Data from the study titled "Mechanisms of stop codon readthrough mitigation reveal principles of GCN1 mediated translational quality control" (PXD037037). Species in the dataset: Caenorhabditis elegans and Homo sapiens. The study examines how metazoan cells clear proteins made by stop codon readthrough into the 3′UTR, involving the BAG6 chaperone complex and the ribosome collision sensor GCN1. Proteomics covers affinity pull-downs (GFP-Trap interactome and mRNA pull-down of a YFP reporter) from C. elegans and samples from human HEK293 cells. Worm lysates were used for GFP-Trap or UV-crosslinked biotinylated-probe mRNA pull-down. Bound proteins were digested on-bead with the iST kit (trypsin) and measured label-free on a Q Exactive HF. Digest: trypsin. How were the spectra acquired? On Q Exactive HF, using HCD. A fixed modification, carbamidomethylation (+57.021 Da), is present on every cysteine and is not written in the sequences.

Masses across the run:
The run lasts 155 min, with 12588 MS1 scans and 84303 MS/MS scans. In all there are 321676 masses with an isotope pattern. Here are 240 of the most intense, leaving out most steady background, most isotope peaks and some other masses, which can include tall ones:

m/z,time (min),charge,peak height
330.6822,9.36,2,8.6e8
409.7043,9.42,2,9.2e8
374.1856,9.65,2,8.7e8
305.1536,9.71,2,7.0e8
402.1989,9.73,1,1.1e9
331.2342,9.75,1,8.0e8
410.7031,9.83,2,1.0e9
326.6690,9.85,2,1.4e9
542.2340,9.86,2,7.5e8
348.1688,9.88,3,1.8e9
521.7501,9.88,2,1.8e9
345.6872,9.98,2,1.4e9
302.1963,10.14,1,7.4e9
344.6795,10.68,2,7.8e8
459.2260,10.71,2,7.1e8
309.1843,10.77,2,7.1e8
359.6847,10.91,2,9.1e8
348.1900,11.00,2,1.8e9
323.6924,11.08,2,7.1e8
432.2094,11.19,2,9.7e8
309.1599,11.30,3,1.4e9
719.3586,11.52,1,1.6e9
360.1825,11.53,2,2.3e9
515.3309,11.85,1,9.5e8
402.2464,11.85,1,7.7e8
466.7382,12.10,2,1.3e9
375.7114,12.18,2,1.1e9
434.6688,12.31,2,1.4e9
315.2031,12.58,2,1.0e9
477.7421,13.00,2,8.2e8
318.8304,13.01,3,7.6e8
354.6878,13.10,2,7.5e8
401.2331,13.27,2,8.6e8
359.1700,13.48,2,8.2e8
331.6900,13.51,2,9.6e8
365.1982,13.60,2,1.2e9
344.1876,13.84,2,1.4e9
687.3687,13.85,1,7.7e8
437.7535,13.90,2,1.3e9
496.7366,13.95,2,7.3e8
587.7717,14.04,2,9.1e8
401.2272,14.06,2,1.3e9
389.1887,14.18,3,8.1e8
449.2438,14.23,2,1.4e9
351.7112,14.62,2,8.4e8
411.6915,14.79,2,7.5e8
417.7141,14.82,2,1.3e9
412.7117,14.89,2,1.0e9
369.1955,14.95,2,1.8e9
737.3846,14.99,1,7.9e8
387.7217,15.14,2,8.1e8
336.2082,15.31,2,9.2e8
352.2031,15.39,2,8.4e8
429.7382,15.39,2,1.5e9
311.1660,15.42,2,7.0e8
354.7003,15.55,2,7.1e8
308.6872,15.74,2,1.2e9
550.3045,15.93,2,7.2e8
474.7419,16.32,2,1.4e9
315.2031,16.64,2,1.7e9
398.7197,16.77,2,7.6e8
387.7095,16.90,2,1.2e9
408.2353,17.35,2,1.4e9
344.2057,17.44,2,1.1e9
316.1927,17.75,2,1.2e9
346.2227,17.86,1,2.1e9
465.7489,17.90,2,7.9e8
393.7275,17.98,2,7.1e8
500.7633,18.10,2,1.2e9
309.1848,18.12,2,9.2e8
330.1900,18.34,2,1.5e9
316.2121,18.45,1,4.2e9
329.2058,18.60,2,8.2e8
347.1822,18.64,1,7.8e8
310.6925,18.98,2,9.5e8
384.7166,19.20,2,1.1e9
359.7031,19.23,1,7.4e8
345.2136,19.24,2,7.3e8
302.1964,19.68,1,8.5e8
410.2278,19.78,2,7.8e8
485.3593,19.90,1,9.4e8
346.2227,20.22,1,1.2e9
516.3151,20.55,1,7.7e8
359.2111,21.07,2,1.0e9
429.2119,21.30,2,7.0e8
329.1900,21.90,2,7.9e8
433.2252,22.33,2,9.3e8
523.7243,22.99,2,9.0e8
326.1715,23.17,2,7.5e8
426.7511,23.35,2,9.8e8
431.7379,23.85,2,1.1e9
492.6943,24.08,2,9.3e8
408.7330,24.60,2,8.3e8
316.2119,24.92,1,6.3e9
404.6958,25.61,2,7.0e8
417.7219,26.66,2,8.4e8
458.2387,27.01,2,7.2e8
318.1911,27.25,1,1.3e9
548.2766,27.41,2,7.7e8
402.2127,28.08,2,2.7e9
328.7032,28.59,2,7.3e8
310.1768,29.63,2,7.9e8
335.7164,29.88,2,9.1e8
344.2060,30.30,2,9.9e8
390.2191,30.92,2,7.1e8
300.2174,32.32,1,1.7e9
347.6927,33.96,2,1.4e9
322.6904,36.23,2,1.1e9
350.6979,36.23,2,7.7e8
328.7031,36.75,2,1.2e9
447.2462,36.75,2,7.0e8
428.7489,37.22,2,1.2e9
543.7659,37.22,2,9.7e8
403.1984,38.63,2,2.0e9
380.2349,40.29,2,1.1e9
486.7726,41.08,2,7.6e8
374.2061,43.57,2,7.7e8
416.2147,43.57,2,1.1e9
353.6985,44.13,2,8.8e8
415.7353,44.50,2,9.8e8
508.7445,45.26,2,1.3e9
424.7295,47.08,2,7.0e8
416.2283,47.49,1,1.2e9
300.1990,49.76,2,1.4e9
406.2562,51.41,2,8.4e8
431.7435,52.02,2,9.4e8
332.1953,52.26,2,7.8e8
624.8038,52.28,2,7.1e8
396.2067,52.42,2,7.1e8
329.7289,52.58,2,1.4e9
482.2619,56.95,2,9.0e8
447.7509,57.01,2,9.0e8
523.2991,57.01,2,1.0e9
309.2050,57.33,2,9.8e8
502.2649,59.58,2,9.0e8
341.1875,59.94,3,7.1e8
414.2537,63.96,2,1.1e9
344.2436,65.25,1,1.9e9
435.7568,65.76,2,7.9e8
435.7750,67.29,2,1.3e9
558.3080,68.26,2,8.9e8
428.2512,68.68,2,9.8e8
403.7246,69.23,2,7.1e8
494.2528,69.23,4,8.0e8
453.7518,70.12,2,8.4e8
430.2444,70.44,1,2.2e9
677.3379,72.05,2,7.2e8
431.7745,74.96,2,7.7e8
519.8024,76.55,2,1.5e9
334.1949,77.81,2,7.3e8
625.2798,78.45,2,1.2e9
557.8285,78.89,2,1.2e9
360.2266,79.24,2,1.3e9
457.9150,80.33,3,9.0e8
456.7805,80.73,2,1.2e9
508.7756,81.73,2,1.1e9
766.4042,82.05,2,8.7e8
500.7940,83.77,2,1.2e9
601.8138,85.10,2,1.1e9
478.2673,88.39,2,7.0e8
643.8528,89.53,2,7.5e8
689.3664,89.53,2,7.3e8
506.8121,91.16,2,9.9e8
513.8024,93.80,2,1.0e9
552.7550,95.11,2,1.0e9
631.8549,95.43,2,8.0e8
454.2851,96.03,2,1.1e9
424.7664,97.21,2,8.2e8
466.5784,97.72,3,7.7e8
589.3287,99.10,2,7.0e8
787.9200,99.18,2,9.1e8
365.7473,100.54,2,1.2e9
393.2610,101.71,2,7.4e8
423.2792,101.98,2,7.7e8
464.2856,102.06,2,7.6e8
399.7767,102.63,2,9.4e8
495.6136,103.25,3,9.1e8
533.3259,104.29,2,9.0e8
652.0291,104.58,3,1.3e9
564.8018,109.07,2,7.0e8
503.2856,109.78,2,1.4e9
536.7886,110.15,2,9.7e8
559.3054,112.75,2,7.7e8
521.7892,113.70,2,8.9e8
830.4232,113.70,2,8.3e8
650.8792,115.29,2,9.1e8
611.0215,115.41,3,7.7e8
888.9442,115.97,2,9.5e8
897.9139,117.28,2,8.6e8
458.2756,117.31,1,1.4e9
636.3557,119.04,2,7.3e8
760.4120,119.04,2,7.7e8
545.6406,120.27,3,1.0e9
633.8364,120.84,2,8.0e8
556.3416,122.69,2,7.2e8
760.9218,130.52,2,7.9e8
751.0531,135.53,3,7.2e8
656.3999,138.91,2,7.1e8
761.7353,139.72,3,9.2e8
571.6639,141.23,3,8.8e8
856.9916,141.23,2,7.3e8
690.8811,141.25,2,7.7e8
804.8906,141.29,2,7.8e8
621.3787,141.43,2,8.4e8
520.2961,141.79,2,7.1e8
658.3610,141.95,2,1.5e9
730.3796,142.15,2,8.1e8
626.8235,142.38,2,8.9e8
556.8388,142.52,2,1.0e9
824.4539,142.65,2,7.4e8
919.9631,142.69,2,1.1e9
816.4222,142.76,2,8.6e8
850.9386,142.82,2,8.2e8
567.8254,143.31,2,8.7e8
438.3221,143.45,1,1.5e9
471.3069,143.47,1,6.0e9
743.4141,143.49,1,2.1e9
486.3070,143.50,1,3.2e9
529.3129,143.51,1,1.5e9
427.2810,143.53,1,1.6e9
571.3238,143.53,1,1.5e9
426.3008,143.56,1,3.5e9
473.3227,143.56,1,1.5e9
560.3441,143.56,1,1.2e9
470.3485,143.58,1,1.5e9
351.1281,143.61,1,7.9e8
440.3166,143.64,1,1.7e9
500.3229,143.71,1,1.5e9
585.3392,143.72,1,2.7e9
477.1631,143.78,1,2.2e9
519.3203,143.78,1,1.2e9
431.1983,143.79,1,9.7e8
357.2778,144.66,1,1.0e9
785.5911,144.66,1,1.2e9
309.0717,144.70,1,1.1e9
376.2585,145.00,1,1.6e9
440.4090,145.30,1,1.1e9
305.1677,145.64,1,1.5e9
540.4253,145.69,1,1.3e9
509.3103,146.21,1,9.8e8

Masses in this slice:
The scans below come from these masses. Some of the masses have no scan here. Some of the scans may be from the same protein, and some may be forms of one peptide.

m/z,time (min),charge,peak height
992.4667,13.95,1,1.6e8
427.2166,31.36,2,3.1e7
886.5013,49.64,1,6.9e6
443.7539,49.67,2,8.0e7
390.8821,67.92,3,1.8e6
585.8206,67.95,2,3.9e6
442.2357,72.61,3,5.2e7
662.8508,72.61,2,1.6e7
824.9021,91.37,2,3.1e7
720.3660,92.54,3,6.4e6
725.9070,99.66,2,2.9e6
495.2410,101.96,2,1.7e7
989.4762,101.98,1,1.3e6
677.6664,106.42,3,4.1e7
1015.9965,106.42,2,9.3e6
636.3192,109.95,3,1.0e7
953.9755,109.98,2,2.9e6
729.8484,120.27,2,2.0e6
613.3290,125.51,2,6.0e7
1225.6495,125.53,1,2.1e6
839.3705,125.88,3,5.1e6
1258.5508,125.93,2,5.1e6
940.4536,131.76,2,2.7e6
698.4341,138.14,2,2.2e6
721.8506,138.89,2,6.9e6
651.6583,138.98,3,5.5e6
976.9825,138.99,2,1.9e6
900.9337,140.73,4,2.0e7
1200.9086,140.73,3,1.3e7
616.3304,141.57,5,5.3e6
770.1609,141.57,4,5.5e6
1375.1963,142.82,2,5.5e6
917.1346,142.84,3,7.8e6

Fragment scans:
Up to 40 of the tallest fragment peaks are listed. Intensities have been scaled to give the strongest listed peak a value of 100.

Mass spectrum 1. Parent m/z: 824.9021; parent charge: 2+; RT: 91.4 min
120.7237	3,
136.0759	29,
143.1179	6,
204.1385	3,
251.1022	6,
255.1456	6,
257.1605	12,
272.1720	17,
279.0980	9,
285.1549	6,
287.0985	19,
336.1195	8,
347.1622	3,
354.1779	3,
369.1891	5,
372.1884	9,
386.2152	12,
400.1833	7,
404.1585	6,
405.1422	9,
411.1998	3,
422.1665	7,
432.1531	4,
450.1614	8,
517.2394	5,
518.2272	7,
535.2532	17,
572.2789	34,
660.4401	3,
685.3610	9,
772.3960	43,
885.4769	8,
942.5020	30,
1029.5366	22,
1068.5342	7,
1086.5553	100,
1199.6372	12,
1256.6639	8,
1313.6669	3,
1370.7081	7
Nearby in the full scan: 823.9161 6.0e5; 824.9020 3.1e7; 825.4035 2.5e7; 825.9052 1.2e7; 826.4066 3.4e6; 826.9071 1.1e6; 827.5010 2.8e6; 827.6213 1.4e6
Sequence: unassigned

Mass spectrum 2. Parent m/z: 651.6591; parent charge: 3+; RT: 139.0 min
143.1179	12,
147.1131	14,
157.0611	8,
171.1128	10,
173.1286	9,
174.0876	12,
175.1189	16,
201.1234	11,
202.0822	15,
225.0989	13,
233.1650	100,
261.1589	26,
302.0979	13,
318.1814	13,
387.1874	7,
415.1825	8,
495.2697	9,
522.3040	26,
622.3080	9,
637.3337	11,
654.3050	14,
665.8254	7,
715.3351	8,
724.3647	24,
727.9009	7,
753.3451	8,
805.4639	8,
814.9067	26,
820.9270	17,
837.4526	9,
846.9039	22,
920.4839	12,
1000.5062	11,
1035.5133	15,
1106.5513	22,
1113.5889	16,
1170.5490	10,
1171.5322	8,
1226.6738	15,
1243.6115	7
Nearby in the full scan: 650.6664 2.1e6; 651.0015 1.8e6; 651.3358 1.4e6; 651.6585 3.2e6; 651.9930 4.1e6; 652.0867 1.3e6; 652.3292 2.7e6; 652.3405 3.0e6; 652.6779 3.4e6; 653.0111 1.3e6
Sequence: FLGLQSHADM[Oxidation]ISDSLFR [confident, 99%]
Ion assignments: [(233.17, "a2"), (814.91, "y15-CH4SO²⁺"), (522.30, "y4"), (261.16, "b2"), (724.36, "y6"), (846.90, "y15²⁺"), (1106.55, "y10-CH4SO"), (175.12, "y1"), (1035.51, "y9-CH4SO"), (654.31, "y11²⁺"), (318.18, "b3"), (225.10, "internal SH"), (920.48, "y8-CH4SO"), (143.12, "internal LG-CO"), (637.33, "y5"), (201.12, "internal IS"), (1170.55, "y10"), (171.11, "internal LG"), (622.31, "y11-CH4SO²⁺"), (837.45, "y7"), (173.13, "internal IS-CO"), (753.35, "y13-NH3²⁺"), (1243.61, "y11-CH4SO")]

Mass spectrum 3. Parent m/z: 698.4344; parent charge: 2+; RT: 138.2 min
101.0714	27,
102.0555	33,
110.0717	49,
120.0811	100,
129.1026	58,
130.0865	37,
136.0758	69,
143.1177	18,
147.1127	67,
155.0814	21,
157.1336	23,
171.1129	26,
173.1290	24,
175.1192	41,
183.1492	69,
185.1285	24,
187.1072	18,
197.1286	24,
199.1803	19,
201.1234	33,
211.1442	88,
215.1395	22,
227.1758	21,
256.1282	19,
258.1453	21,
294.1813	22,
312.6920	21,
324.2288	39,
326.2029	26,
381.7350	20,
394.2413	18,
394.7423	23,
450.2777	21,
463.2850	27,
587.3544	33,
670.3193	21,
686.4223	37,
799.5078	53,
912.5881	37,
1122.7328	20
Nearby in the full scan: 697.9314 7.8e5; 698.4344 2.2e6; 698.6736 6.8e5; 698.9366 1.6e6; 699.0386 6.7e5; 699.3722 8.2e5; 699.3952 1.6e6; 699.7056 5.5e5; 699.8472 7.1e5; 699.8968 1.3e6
Sequence: ATTPLIIVGAQALK [probable, 90%]
Ion assignments: [(147.11, "y1"), (129.10, "y1-H2O"), (799.51, "y8"), (324.23, "internal PLI"), (686.42, "y7"), (130.09, "y1-NH3"), (912.59, "y9"), (587.35, "y6"), (101.07, "imm Q"), (155.08, "b2-H2O"), (1122.73, "y11"), (256.13, "b3-H2O")]

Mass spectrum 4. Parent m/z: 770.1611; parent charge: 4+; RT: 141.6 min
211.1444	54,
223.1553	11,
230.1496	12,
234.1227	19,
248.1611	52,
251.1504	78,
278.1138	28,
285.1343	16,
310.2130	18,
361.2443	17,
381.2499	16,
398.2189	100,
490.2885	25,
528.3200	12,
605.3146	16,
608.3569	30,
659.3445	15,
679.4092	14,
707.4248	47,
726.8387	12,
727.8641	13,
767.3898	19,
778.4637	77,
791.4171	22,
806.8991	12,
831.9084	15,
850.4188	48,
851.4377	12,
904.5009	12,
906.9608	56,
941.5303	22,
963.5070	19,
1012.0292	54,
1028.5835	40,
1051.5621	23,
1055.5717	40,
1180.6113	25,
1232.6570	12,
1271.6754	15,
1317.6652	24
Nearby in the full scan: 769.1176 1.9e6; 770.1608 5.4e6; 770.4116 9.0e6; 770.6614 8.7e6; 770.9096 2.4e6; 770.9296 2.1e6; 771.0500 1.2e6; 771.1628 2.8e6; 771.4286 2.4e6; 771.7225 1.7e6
Sequence: IHFPLVAYNPLISSAHHEFLSVDEITK [confident, 99%]
Ion assignments: [(398.22, "b3"), (251.15, "b2"), (778.46, "b7"), (906.96, "y16²⁺"), (1012.03, "y18²⁺"), (211.14, "internal PL"), (248.16, "y2"), (850.42, "y15²⁺"), (707.42, "b6"), (1055.57, "b9"), (608.36, "b5"), (278.11, "internal YN"), (490.29, "y4"), (1180.61, "y10"), (1317.67, "y11"), (1051.56, "y9"), (791.42, "y7"), (941.53, "b8"), (963.51, "y17²⁺"), (767.39, "y20³⁺"), (310.21, "internal PLV"), (361.24, "y3"), (605.31, "y5"), (381.25, "internal PLVA"), (285.13, "internal HF"), (659.34, "y11²⁺"), (727.86, "y12²⁺"), (904.50, "y8"), (230.15, "y2-H2O"), (806.90, "y14²⁺"), (223.16, "a2")]

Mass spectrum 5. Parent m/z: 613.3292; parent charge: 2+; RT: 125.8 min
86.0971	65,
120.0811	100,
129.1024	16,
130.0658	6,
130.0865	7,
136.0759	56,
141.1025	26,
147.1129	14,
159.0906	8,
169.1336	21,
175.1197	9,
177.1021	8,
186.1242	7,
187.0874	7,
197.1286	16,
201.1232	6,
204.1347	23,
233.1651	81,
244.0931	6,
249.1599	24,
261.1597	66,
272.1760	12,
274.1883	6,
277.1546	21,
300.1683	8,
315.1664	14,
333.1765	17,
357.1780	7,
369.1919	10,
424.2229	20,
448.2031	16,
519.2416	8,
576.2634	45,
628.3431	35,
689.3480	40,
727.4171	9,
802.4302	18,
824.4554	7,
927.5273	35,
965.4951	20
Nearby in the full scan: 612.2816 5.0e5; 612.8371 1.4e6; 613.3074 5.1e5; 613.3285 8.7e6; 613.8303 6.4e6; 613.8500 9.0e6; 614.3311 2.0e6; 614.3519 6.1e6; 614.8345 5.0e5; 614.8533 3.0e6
Sequence: FLYLLGADEGK [confident, 99%]
Ion assignments: [(120.08, "imm F"), (233.17, "a2"), (261.16, "b2"), (86.10, "imm L/I"), (136.08, "imm Y"), (576.26, "y6"), (689.35, "y7"), (249.16, "internal LY-CO"), (204.13, "y2"), (277.15, "internal LY"), (424.22, "b3"), (965.50, "y9"), (802.43, "y8"), (333.18, "y3"), (448.20, "y4"), (129.10, "y1-H2O"), (147.11, "y1"), (315.17, "y3-H2O"), (519.24, "y5"), (186.12, "y2-H2O"), (357.18, "internal LGAD"), (130.09, "y1-NH3"), (244.09, "internal GAD")]

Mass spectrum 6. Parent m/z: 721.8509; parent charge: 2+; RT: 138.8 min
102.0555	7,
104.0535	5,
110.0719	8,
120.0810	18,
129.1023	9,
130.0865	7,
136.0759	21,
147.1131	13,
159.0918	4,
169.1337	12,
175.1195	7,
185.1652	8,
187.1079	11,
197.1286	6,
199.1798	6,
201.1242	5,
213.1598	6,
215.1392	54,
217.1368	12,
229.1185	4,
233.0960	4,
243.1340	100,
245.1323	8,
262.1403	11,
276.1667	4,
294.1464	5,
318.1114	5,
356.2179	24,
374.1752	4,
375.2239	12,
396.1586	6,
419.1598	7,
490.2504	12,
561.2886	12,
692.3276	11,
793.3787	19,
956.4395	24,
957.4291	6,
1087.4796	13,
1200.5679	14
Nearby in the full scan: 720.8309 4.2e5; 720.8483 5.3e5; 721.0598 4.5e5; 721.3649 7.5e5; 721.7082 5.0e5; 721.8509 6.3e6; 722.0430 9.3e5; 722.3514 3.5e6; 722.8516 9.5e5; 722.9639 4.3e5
Sequence: IELMYTMADLDK [confident, 99%]
Ion assignments: [(243.13, "b2"), (215.14, "a2"), (356.22, "b3"), (956.44, "y8"), (136.08, "imm Y"), (793.38, "y7"), (1200.57, "y10"), (147.11, "y1"), (1087.48, "y9"), (561.29, "y5"), (217.14, "internal LM-CO"), (375.22, "y3"), (490.25, "y4"), (692.33, "y6"), (262.14, "y2"), (129.10, "y1-H2O"), (245.13, "internal LM"), (419.16, "internal TMAD"), (102.06, "imm E"), (130.09, "y1-NH3"), (396.16, "internal MYT"), (201.12, "internal DL-CO"), (104.05, "imm M"), (318.11, "internal MAD"), (229.12, "internal DL"), (374.18, "internal ELM"), (233.10, "internal TM")]

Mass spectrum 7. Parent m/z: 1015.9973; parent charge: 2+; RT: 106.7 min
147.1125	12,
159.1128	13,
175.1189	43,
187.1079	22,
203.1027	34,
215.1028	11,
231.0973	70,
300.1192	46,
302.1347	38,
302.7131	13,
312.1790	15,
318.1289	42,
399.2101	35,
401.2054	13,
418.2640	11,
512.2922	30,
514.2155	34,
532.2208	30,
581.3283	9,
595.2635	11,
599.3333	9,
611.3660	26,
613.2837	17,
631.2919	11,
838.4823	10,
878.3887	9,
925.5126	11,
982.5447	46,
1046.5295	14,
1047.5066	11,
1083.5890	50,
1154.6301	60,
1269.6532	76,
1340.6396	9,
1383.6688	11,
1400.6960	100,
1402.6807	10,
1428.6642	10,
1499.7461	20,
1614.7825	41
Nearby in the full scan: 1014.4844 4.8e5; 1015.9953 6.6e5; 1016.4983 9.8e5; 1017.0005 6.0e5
Sequence: TESVDVMDATGSNIVLSHR [confident, 99%]
Ion assignments: [(1400.70, "y13"), (1269.65, "y12"), (231.10, "b2"), (1154.63, "y11"), (1083.59, "y10"), (300.12, "b3-H2O"), (982.54, "y9"), (175.12, "y1"), (318.13, "b3"), (1614.78, "y15"), (302.13, "internal SVD"), (399.21, "y3"), (203.10, "a2"), (514.22, "b5-H2O"), (512.29, "y4"), (532.22, "b5"), (611.37, "y5"), (187.11, "internal SV"), (1499.75, "y14"), (613.28, "b6-H2O"), (312.18, "y2"), (401.21, "internal SVDV"), (159.11, "internal SV-CO"), (631.29, "b6"), (215.10, "internal VD"), (925.51, "y8"), (1383.67, "y13-NH3"), (838.48, "y7")]

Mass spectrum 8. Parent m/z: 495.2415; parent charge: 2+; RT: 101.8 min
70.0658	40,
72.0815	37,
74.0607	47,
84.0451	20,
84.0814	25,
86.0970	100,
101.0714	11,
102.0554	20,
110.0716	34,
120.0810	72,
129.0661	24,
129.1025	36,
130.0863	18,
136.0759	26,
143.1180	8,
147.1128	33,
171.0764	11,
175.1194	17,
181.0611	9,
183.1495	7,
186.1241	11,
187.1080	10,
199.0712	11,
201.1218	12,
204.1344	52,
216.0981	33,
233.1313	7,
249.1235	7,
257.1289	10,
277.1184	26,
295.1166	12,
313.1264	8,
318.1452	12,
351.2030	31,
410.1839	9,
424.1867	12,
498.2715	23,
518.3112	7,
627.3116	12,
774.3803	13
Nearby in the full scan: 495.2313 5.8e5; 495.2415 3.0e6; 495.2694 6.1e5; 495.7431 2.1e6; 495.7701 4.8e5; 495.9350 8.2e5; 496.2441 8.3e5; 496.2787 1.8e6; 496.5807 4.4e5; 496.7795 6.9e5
Sequence: TNFEFFGK [confident, 99%]
Ion assignments: [(120.08, "imm F"), (204.13, "y2"), (74.06, "a1"), (129.10, "y1-H2O"), (216.10, "b2"), (147.11, "y1"), (351.20, "y3"), (84.08, "imm K-NH3"), (498.27, "y4"), (84.05, "imm E-H2O"), (102.06, "imm E"), (130.09, "y1-NH3"), (774.38, "y6"), (627.31, "y5"), (424.19, "internal FEF"), (186.12, "y2-H2O"), (199.07, "b2-NH3"), (187.11, "y2-NH3")]

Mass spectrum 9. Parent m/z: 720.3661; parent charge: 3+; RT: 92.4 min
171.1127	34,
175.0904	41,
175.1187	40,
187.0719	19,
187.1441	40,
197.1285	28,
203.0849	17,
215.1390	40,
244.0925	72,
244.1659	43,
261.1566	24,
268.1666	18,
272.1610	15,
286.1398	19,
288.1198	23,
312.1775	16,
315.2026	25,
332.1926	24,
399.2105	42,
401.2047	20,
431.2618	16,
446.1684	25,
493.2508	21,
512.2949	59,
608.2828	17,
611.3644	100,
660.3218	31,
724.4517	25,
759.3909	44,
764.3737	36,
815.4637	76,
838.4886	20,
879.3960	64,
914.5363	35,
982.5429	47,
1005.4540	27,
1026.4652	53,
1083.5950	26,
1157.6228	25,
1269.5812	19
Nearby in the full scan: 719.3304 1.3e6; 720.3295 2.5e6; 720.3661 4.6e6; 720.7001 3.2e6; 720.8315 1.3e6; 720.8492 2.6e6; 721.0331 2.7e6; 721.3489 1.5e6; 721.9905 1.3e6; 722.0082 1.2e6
Against scan 7, this peptide measures about 128.10 Da heavier. The peaks in common include scan 7's y1, y2, y3, y4, y5, y7, y9 and y10. Moved by the same mass: scan 7's b5 to 660.32 (b6 here), b6 to 759.39 (b7 here).
Sequence: KTESVDVMDATGSNIVLSHR [confident, 99%]
Ion assignments: [(611.36, "y5"), (512.29, "y4"), (982.54, "y9"), (759.39, "b7"), (399.21, "y3"), (175.12, "y1"), (660.32, "b6"), (1005.45, "b9"), (1083.60, "y10"), (724.45, "y6"), (288.12, "internal DAT"), (401.20, "internal SVDV"), (838.49, "y7"), (312.18, "y2")]

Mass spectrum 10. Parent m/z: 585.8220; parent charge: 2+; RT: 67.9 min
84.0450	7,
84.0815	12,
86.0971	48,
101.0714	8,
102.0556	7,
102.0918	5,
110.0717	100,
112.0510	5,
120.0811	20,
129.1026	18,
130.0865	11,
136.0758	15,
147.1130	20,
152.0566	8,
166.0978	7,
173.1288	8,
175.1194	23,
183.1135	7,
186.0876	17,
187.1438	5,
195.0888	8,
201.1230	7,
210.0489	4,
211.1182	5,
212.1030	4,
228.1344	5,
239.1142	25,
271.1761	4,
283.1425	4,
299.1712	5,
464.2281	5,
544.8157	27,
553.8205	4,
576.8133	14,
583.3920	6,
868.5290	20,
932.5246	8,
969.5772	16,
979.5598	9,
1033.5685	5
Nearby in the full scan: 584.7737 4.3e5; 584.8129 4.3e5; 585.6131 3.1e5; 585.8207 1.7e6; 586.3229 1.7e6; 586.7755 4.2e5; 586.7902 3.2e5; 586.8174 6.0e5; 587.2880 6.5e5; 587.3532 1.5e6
Sequence: HTGIDM[Oxidation]VIIR [probable, 90%]
Ion assignments: [(110.07, "imm H"), (86.10, "imm L/I"), (239.11, "b2"), (175.12, "y1"), (868.53, "y8-CH4SO"), (969.58, "y9-CH4SO"), (576.81, "precursor-H2O²⁺"), (932.52, "y8"), (583.39, "y5-CH4SO"), (1033.57, "y9"), (211.12, "a2"), (553.82, "precursor-CH4SO²⁺"), (271.18, "y2-NH3")]

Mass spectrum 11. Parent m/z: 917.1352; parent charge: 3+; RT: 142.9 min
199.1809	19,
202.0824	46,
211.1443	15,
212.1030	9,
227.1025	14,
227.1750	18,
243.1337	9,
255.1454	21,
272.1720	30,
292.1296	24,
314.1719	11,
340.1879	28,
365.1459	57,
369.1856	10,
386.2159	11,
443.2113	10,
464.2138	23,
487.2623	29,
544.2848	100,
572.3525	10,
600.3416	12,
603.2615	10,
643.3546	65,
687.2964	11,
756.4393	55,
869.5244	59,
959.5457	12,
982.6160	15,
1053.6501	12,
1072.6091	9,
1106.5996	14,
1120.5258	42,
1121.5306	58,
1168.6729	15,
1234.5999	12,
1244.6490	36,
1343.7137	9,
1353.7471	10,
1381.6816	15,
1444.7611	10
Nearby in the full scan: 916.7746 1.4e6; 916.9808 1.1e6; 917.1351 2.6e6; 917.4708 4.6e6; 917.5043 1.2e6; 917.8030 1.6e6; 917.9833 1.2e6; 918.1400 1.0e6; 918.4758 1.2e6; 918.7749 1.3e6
Sequence: SNYVFNDGIASVENADAILLVGTNPR [confident, 99%]
Ion assignments: [(544.28, "y5"), (643.35, "y6"), (869.52, "y8"), (365.15, "b3"), (756.44, "y7"), (202.08, "b2"), (272.17, "y2"), (487.26, "y4"), (464.21, "b4"), (255.15, "y2-NH3"), (199.18, "internal IL-CO"), (227.18, "internal IL"), (982.62, "y9"), (1168.67, "y11"), (1053.65, "y10"), (386.22, "y3"), (1353.75, "y13"), (369.19, "y3-NH3"), (212.10, "internal NP")]

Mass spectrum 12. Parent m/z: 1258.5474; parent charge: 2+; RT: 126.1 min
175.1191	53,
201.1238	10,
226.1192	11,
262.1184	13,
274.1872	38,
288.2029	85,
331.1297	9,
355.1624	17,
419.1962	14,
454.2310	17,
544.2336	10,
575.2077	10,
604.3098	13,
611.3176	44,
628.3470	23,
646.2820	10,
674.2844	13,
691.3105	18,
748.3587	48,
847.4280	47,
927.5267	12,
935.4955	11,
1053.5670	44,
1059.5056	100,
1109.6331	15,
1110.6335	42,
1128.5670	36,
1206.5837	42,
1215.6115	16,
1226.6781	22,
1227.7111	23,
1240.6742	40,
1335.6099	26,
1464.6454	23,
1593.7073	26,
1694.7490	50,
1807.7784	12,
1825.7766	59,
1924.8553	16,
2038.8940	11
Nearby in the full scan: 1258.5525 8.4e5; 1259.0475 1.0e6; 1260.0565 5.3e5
Sequence: FNSENVMTEEEFPDVGSGGSDLR [confident, 99%]
Ion assignments: [(1059.51, "y11"), (288.20, "y2"), (1825.78, "b16"), (175.12, "y1"), (1694.75, "y16"), (748.36, "y8"), (847.43, "y9"), (1206.58, "y12"), (1335.61, "y13"), (1593.71, "y15"), (1464.65, "y14"), (691.31, "b6"), (1924.86, "y18"), (604.31, "y6"), (262.12, "b2"), (674.28, "b6-NH3"), (2038.89, "y19"), (575.21, "b5-NH3")]

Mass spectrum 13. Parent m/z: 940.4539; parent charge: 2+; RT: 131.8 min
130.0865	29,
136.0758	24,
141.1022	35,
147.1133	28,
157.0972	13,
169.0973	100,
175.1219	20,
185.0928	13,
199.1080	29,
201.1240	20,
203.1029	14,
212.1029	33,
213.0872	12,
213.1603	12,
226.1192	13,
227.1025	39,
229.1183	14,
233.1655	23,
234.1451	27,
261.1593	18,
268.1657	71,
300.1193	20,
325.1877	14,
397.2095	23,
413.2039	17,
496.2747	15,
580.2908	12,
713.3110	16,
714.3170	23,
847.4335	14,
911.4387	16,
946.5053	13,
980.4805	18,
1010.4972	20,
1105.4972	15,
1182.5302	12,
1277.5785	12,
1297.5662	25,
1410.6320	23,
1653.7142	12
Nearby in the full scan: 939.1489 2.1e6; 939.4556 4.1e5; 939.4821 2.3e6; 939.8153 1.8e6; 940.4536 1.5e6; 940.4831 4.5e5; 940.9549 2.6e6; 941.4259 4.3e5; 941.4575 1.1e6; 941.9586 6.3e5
Sequence: AGPNSSDQIVAM[Oxidation]LYQNR [probable, 90%]
Ion assignments: [(136.08, "imm Y"), (1010.50, "y8"), (175.12, "y1"), (911.44, "y7"), (226.12, "b3"), (580.29, "y4")]

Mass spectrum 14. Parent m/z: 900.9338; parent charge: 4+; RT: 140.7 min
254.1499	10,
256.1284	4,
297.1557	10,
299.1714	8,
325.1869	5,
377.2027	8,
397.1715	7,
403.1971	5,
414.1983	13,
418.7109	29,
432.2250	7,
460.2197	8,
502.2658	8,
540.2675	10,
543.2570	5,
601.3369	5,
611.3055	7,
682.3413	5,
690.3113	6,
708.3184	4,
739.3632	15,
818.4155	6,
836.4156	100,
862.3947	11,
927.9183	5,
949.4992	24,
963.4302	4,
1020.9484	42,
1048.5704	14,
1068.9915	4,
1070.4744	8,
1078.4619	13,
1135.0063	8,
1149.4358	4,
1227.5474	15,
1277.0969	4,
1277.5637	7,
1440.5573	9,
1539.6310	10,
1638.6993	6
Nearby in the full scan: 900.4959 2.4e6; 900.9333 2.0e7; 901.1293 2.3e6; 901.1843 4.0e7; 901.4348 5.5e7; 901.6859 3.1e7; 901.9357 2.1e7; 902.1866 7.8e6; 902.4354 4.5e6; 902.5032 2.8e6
Sequence: ANLDPSAFVVYQGHHGDAGAEMADVVLPGAAYTEK [probable, 90%]
Ion assignments: [(836.42, "y8"), (418.71, "y8²⁺"), (949.50, "y9"), (1227.55, "b24²⁺"), (739.36, "y7"), (1048.57, "y10"), (414.20, "b4"), (540.27, "y4"), (297.16, "internal PGAA"), (377.20, "y3"), (502.27, "internal PSAFV"), (299.17, "b3"), (460.22, "internal PGAAY"), (611.31, "y5"), (397.17, "b4-NH3"), (403.20, "internal PSAF"), (601.34, "internal PSAFVV"), (682.34, "y6"), (256.13, "internal PSA"), (1068.99, "b21²⁺")]

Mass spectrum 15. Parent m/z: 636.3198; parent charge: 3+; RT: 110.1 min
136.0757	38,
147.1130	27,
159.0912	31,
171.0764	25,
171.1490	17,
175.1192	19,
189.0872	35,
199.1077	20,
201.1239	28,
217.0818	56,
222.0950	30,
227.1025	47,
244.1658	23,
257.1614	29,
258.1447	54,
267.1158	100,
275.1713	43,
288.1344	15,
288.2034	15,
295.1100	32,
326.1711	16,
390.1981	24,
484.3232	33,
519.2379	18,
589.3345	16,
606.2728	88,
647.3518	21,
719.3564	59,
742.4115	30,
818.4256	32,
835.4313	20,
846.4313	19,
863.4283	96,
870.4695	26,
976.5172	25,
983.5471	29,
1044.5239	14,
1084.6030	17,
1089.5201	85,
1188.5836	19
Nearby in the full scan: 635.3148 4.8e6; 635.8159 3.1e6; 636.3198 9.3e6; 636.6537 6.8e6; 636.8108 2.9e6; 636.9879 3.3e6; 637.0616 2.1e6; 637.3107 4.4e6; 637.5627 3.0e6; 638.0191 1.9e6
Sequence: TDLTRFEPEVLSEDQK [confident, 99%]
Ion assignments: [(863.43, "b7"), (606.27, "y5"), (1089.52, "b9"), (719.36, "y6"), (217.08, "b2"), (258.14, "y2-NH3"), (227.10, "internal EP"), (275.17, "y2"), (189.09, "a2"), (818.43, "y7"), (257.16, "y2-H2O"), (201.12, "internal LS"), (147.11, "y1"), (390.20, "y3"), (835.43, "a7"), (199.11, "internal EP-CO"), (1188.58, "b10"), (519.24, "y4"), (326.17, "internal PEV"), (1044.52, "y9")]
Probably mixed in: WTLQEEPVLR/2 at m/z 635.84, with y1 175.12, b2 288.13, y2 288.20, y4 484.32, y6 742.41, y7 870.47, y8 983.55, y9 1084.60

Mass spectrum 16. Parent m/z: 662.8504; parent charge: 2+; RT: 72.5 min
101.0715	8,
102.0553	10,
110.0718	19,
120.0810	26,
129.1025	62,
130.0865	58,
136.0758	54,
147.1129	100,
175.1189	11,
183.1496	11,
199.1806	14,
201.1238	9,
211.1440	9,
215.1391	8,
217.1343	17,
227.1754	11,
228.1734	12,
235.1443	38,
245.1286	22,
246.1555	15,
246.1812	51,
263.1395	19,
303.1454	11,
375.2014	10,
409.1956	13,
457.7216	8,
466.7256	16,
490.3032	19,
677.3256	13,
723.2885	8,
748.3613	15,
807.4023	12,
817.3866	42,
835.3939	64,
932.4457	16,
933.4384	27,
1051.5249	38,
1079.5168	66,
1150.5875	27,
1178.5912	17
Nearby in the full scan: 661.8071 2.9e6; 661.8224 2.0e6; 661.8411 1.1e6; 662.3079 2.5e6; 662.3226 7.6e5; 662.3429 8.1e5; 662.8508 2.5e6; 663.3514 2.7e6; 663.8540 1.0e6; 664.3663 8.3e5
Sequence: YRDLEASPFVK [confident, 99%]
Ion assignments: [(147.11, "y1"), (1079.52, "b9"), (835.39, "b7"), (129.10, "y1-H2O"), (130.09, "y1-NH3"), (136.08, "imm Y"), (246.18, "y2"), (817.39, "b7-H2O"), (1051.52, "a9"), (1150.59, "a10"), (120.08, "imm F"), (245.13, "internal PF"), (490.30, "y4"), (217.13, "internal PF-CO"), (1178.59, "b10"), (466.73, "b8²⁺"), (932.45, "b8"), (748.36, "b6"), (677.33, "b5"), (409.20, "b7-H2O²⁺"), (807.40, "a7"), (303.15, "b2-NH3"), (102.06, "imm E"), (457.72, "b8-H2O²⁺")]

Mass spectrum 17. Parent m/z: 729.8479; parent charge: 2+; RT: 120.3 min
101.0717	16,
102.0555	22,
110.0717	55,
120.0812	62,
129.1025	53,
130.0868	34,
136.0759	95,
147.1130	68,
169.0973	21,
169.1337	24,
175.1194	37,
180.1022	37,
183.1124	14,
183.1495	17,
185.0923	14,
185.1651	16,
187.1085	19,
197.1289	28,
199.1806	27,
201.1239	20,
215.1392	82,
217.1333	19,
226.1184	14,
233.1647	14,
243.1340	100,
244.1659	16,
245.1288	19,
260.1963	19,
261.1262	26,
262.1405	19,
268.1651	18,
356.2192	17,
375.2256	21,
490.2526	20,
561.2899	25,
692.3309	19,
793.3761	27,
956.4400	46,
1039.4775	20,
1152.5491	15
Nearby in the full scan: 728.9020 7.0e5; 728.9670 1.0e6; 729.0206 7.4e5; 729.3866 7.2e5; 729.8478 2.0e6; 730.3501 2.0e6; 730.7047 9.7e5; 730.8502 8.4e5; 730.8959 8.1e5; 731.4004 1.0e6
Compared with scan 6, this peptide measures about 15.99 Da heavier. Shared peaks include that scan's y1, y2, y3, y4, y5, y6, y7 and y8.
Sequence: IELM[Oxidation]YTMADLDK [confident, 99%]
Ion assignments: [(243.13, "b2"), (136.08, "imm Y"), (215.14, "a2"), (147.11, "y1"), (129.10, "y1-H2O"), (956.44, "y8"), (130.09, "y1-NH3"), (793.38, "y7"), (261.13, "internal LM[Oxidation]"), (561.29, "y5"), (102.06, "imm E"), (375.23, "y3"), (1039.48, "y9-CH4SO"), (490.25, "y4"), (262.14, "y2"), (692.33, "y6"), (356.22, "b3")]

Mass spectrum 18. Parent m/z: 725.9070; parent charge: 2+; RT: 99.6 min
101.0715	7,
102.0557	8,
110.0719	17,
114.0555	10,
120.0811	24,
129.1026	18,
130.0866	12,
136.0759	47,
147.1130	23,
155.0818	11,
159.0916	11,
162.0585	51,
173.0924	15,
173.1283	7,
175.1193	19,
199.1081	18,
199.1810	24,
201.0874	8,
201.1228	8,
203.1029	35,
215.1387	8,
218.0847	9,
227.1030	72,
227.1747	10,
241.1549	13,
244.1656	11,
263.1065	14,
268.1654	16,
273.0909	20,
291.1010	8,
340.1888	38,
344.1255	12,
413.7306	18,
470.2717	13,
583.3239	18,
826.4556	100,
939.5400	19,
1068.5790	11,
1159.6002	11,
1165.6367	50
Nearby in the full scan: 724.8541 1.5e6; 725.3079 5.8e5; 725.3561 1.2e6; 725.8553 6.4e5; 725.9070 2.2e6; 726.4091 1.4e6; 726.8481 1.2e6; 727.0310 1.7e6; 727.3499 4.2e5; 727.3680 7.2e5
Sequence: ATLPELPNQAAVAR [probable, 90%]
Ion assignments: [(826.46, "y8"), (1165.64, "y11"), (340.19, "internal LPE"), (175.12, "y1"), (939.54, "y9"), (583.32, "y11²⁺"), (413.73, "y8²⁺"), (268.17, "b3-H2O"), (173.09, "b2"), (470.27, "y9²⁺"), (155.08, "b2-H2O"), (1068.58, "y10"), (102.06, "imm E"), (101.07, "imm Q")]

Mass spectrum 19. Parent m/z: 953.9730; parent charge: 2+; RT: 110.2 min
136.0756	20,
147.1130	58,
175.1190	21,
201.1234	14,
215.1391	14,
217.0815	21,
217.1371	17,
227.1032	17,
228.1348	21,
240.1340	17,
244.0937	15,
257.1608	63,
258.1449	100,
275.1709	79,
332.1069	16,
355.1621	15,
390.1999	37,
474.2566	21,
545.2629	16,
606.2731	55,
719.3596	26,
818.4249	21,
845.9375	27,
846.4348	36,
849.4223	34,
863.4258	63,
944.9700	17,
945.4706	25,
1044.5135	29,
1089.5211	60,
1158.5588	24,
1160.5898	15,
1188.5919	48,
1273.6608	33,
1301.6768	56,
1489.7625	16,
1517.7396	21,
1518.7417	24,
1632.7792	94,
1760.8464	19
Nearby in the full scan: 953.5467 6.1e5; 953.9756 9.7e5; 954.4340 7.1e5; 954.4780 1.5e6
The same neutral mass as scan 15, in a different charge state and at about the same time. Shared peaks include that scan's b10, y1, y2, y3, y5, y6, y7 and y9.
Sequence: TDLTRFEPEVLSEDQK [confident, 99%]
Ion assignments: [(258.14, "y2-NH3"), (1632.78, "b14"), (275.17, "y2"), (257.16, "y2-H2O"), (863.43, "b7"), (1089.52, "b9"), (147.11, "y1"), (1301.68, "b11"), (606.27, "y5"), (1188.59, "b10"), (390.20, "y3"), (846.43, "y14²⁺+i"), (1044.51, "y9"), (845.94, "y14²⁺"), (719.36, "y6"), (945.47, "precursor-NH3²⁺"), (1518.74, "b13+i"), (217.08, "b2"), (818.42, "y7"), (1517.74, "b13"), (1760.85, "b15"), (227.10, "internal EP"), (944.97, "precursor-H2O²⁺"), (1489.76, "a13"), (332.11, "internal SED"), (545.26, "b9²⁺"), (244.09, "internal DQ"), (1160.59, "a10"), (201.12, "internal LS"), (215.14, "internal LT")]

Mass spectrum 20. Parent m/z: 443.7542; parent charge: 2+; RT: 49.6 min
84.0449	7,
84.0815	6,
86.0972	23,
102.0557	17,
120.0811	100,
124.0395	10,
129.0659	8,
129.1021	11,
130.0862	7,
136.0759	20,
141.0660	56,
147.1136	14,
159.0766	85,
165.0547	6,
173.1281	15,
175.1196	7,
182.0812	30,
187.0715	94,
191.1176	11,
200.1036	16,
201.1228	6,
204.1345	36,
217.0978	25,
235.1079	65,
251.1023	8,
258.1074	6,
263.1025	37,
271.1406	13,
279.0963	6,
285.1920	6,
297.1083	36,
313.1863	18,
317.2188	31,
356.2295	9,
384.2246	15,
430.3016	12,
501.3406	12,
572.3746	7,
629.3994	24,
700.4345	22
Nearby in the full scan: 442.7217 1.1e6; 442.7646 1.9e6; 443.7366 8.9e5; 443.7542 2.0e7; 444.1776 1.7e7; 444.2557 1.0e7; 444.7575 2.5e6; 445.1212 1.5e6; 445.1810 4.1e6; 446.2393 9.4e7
Sequence: GEAGAALLGK [confident, 99%]
Ion assignments: [(187.07, "b2"), (159.08, "a2"), (204.13, "y2"), (317.22, "y3"), (629.40, "y7"), (86.10, "imm L/I"), (700.43, "y8"), (313.19, "internal GAAL"), (102.06, "imm E"), (200.10, "internal AGA"), (147.11, "y1"), (271.14, "internal AGAA"), (430.30, "y4"), (501.34, "y5"), (129.10, "y1-H2O"), (84.04, "imm E-H2O"), (572.37, "y6"), (130.09, "y1-NH3"), (84.08, "imm K-NH3"), (258.11, "b3")]

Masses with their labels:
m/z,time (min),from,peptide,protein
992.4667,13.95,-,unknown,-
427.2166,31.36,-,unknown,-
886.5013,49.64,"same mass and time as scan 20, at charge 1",GEAGAALLGK,nuo-5
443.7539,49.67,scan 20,GEAGAALLGK,nuo-5
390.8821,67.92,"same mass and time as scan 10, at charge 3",HTGIDM[Oxidation]VIIR,idhg-1
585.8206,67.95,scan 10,HTGIDM[Oxidation]VIIR,idhg-1
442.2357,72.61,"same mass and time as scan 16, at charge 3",YRDLEASPFVK,nuo-5
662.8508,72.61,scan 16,YRDLEASPFVK,nuo-5
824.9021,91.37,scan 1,unknown,-
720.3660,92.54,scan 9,KTESVDVMDATGSNIVLSHR,nuo-5
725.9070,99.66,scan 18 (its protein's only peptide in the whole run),ATLPELPNQAAVAR,lin-23 (rests on one peptide)
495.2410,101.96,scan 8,TNFEFFGK,tomm-70
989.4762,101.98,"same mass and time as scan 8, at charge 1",TNFEFFGK,tomm-70
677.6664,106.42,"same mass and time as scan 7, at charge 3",TESVDVMDATGSNIVLSHR,nuo-5
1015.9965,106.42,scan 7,TESVDVMDATGSNIVLSHR,nuo-5
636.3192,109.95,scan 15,TDLTRFEPEVLSEDQK,tomm-70
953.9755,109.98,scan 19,TDLTRFEPEVLSEDQK,tomm-70
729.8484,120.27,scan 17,IELM[Oxidation]YTMADLDK,tomm-70
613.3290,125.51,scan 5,FLYLLGADEGK,nuo-5
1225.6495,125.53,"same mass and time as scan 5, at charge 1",FLYLLGADEGK,nuo-5
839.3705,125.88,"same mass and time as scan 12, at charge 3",FNSENVMTEEEFPDVGSGGSDLR,nuo-5
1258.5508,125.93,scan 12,FNSENVMTEEEFPDVGSGGSDLR,nuo-5
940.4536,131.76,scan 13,AGPNSSDQIVAM[Oxidation]LYQNR,tomm-70
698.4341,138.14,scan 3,ATTPLIIVGAQALK,nuo-5
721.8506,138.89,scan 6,IELMYTMADLDK,tomm-70
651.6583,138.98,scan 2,FLGLQSHADM[Oxidation]ISDSLFR,idhg-1
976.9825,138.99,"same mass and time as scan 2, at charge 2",FLGLQSHADM[Oxidation]ISDSLFR,idhg-1
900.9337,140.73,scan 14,ANLDPSAFVVYQGHHGDAGAEMADVVLPGAAYTEK,nuo-5
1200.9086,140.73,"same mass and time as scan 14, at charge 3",ANLDPSAFVVYQGHHGDAGAEMADVVLPGAAYTEK,nuo-5
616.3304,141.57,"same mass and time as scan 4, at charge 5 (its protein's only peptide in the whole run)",IHFPLVAYNPLISSAHHEFLSVDEITK,tba-7 (rests on one peptide)
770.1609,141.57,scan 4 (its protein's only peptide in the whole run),IHFPLVAYNPLISSAHHEFLSVDEITK,tba-7 (rests on one peptide)
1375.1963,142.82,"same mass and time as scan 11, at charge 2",SNYVFNDGIASVENADAILLVGTNPR,nuo-5
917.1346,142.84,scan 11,SNYVFNDGIASVENADAILLVGTNPR,nuo-5

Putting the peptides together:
- Scans 2 and 10: 2 peptides of Isocitrate dehydrogenase [NAD] subunit, mitochondrial (idhg-1, Q20049). These scans cover residues 155-164 and 340-356 of its 396 residues.
- Scans 3, 5, 7, 9, 11, 12, 14, 16 and 20: 9 peptides of NADH-ubiquinone oxidoreductase 75 kDa subunit, mitochondrial (nuo-5, Q9N4Y8). These scans cover residues 250-269, 364-412, 473-496, 544-554, 558-592 and 656-666 of its 729 residues.
- Scans 6, 8, 13, 15, 17 and 19: 4 peptides of Mitochondrial import receptor subunit tomm-70 (tomm-70, Q02335). These scans cover residues 74-90, 155-162, 208-223 and 306-317 of its 569 residues.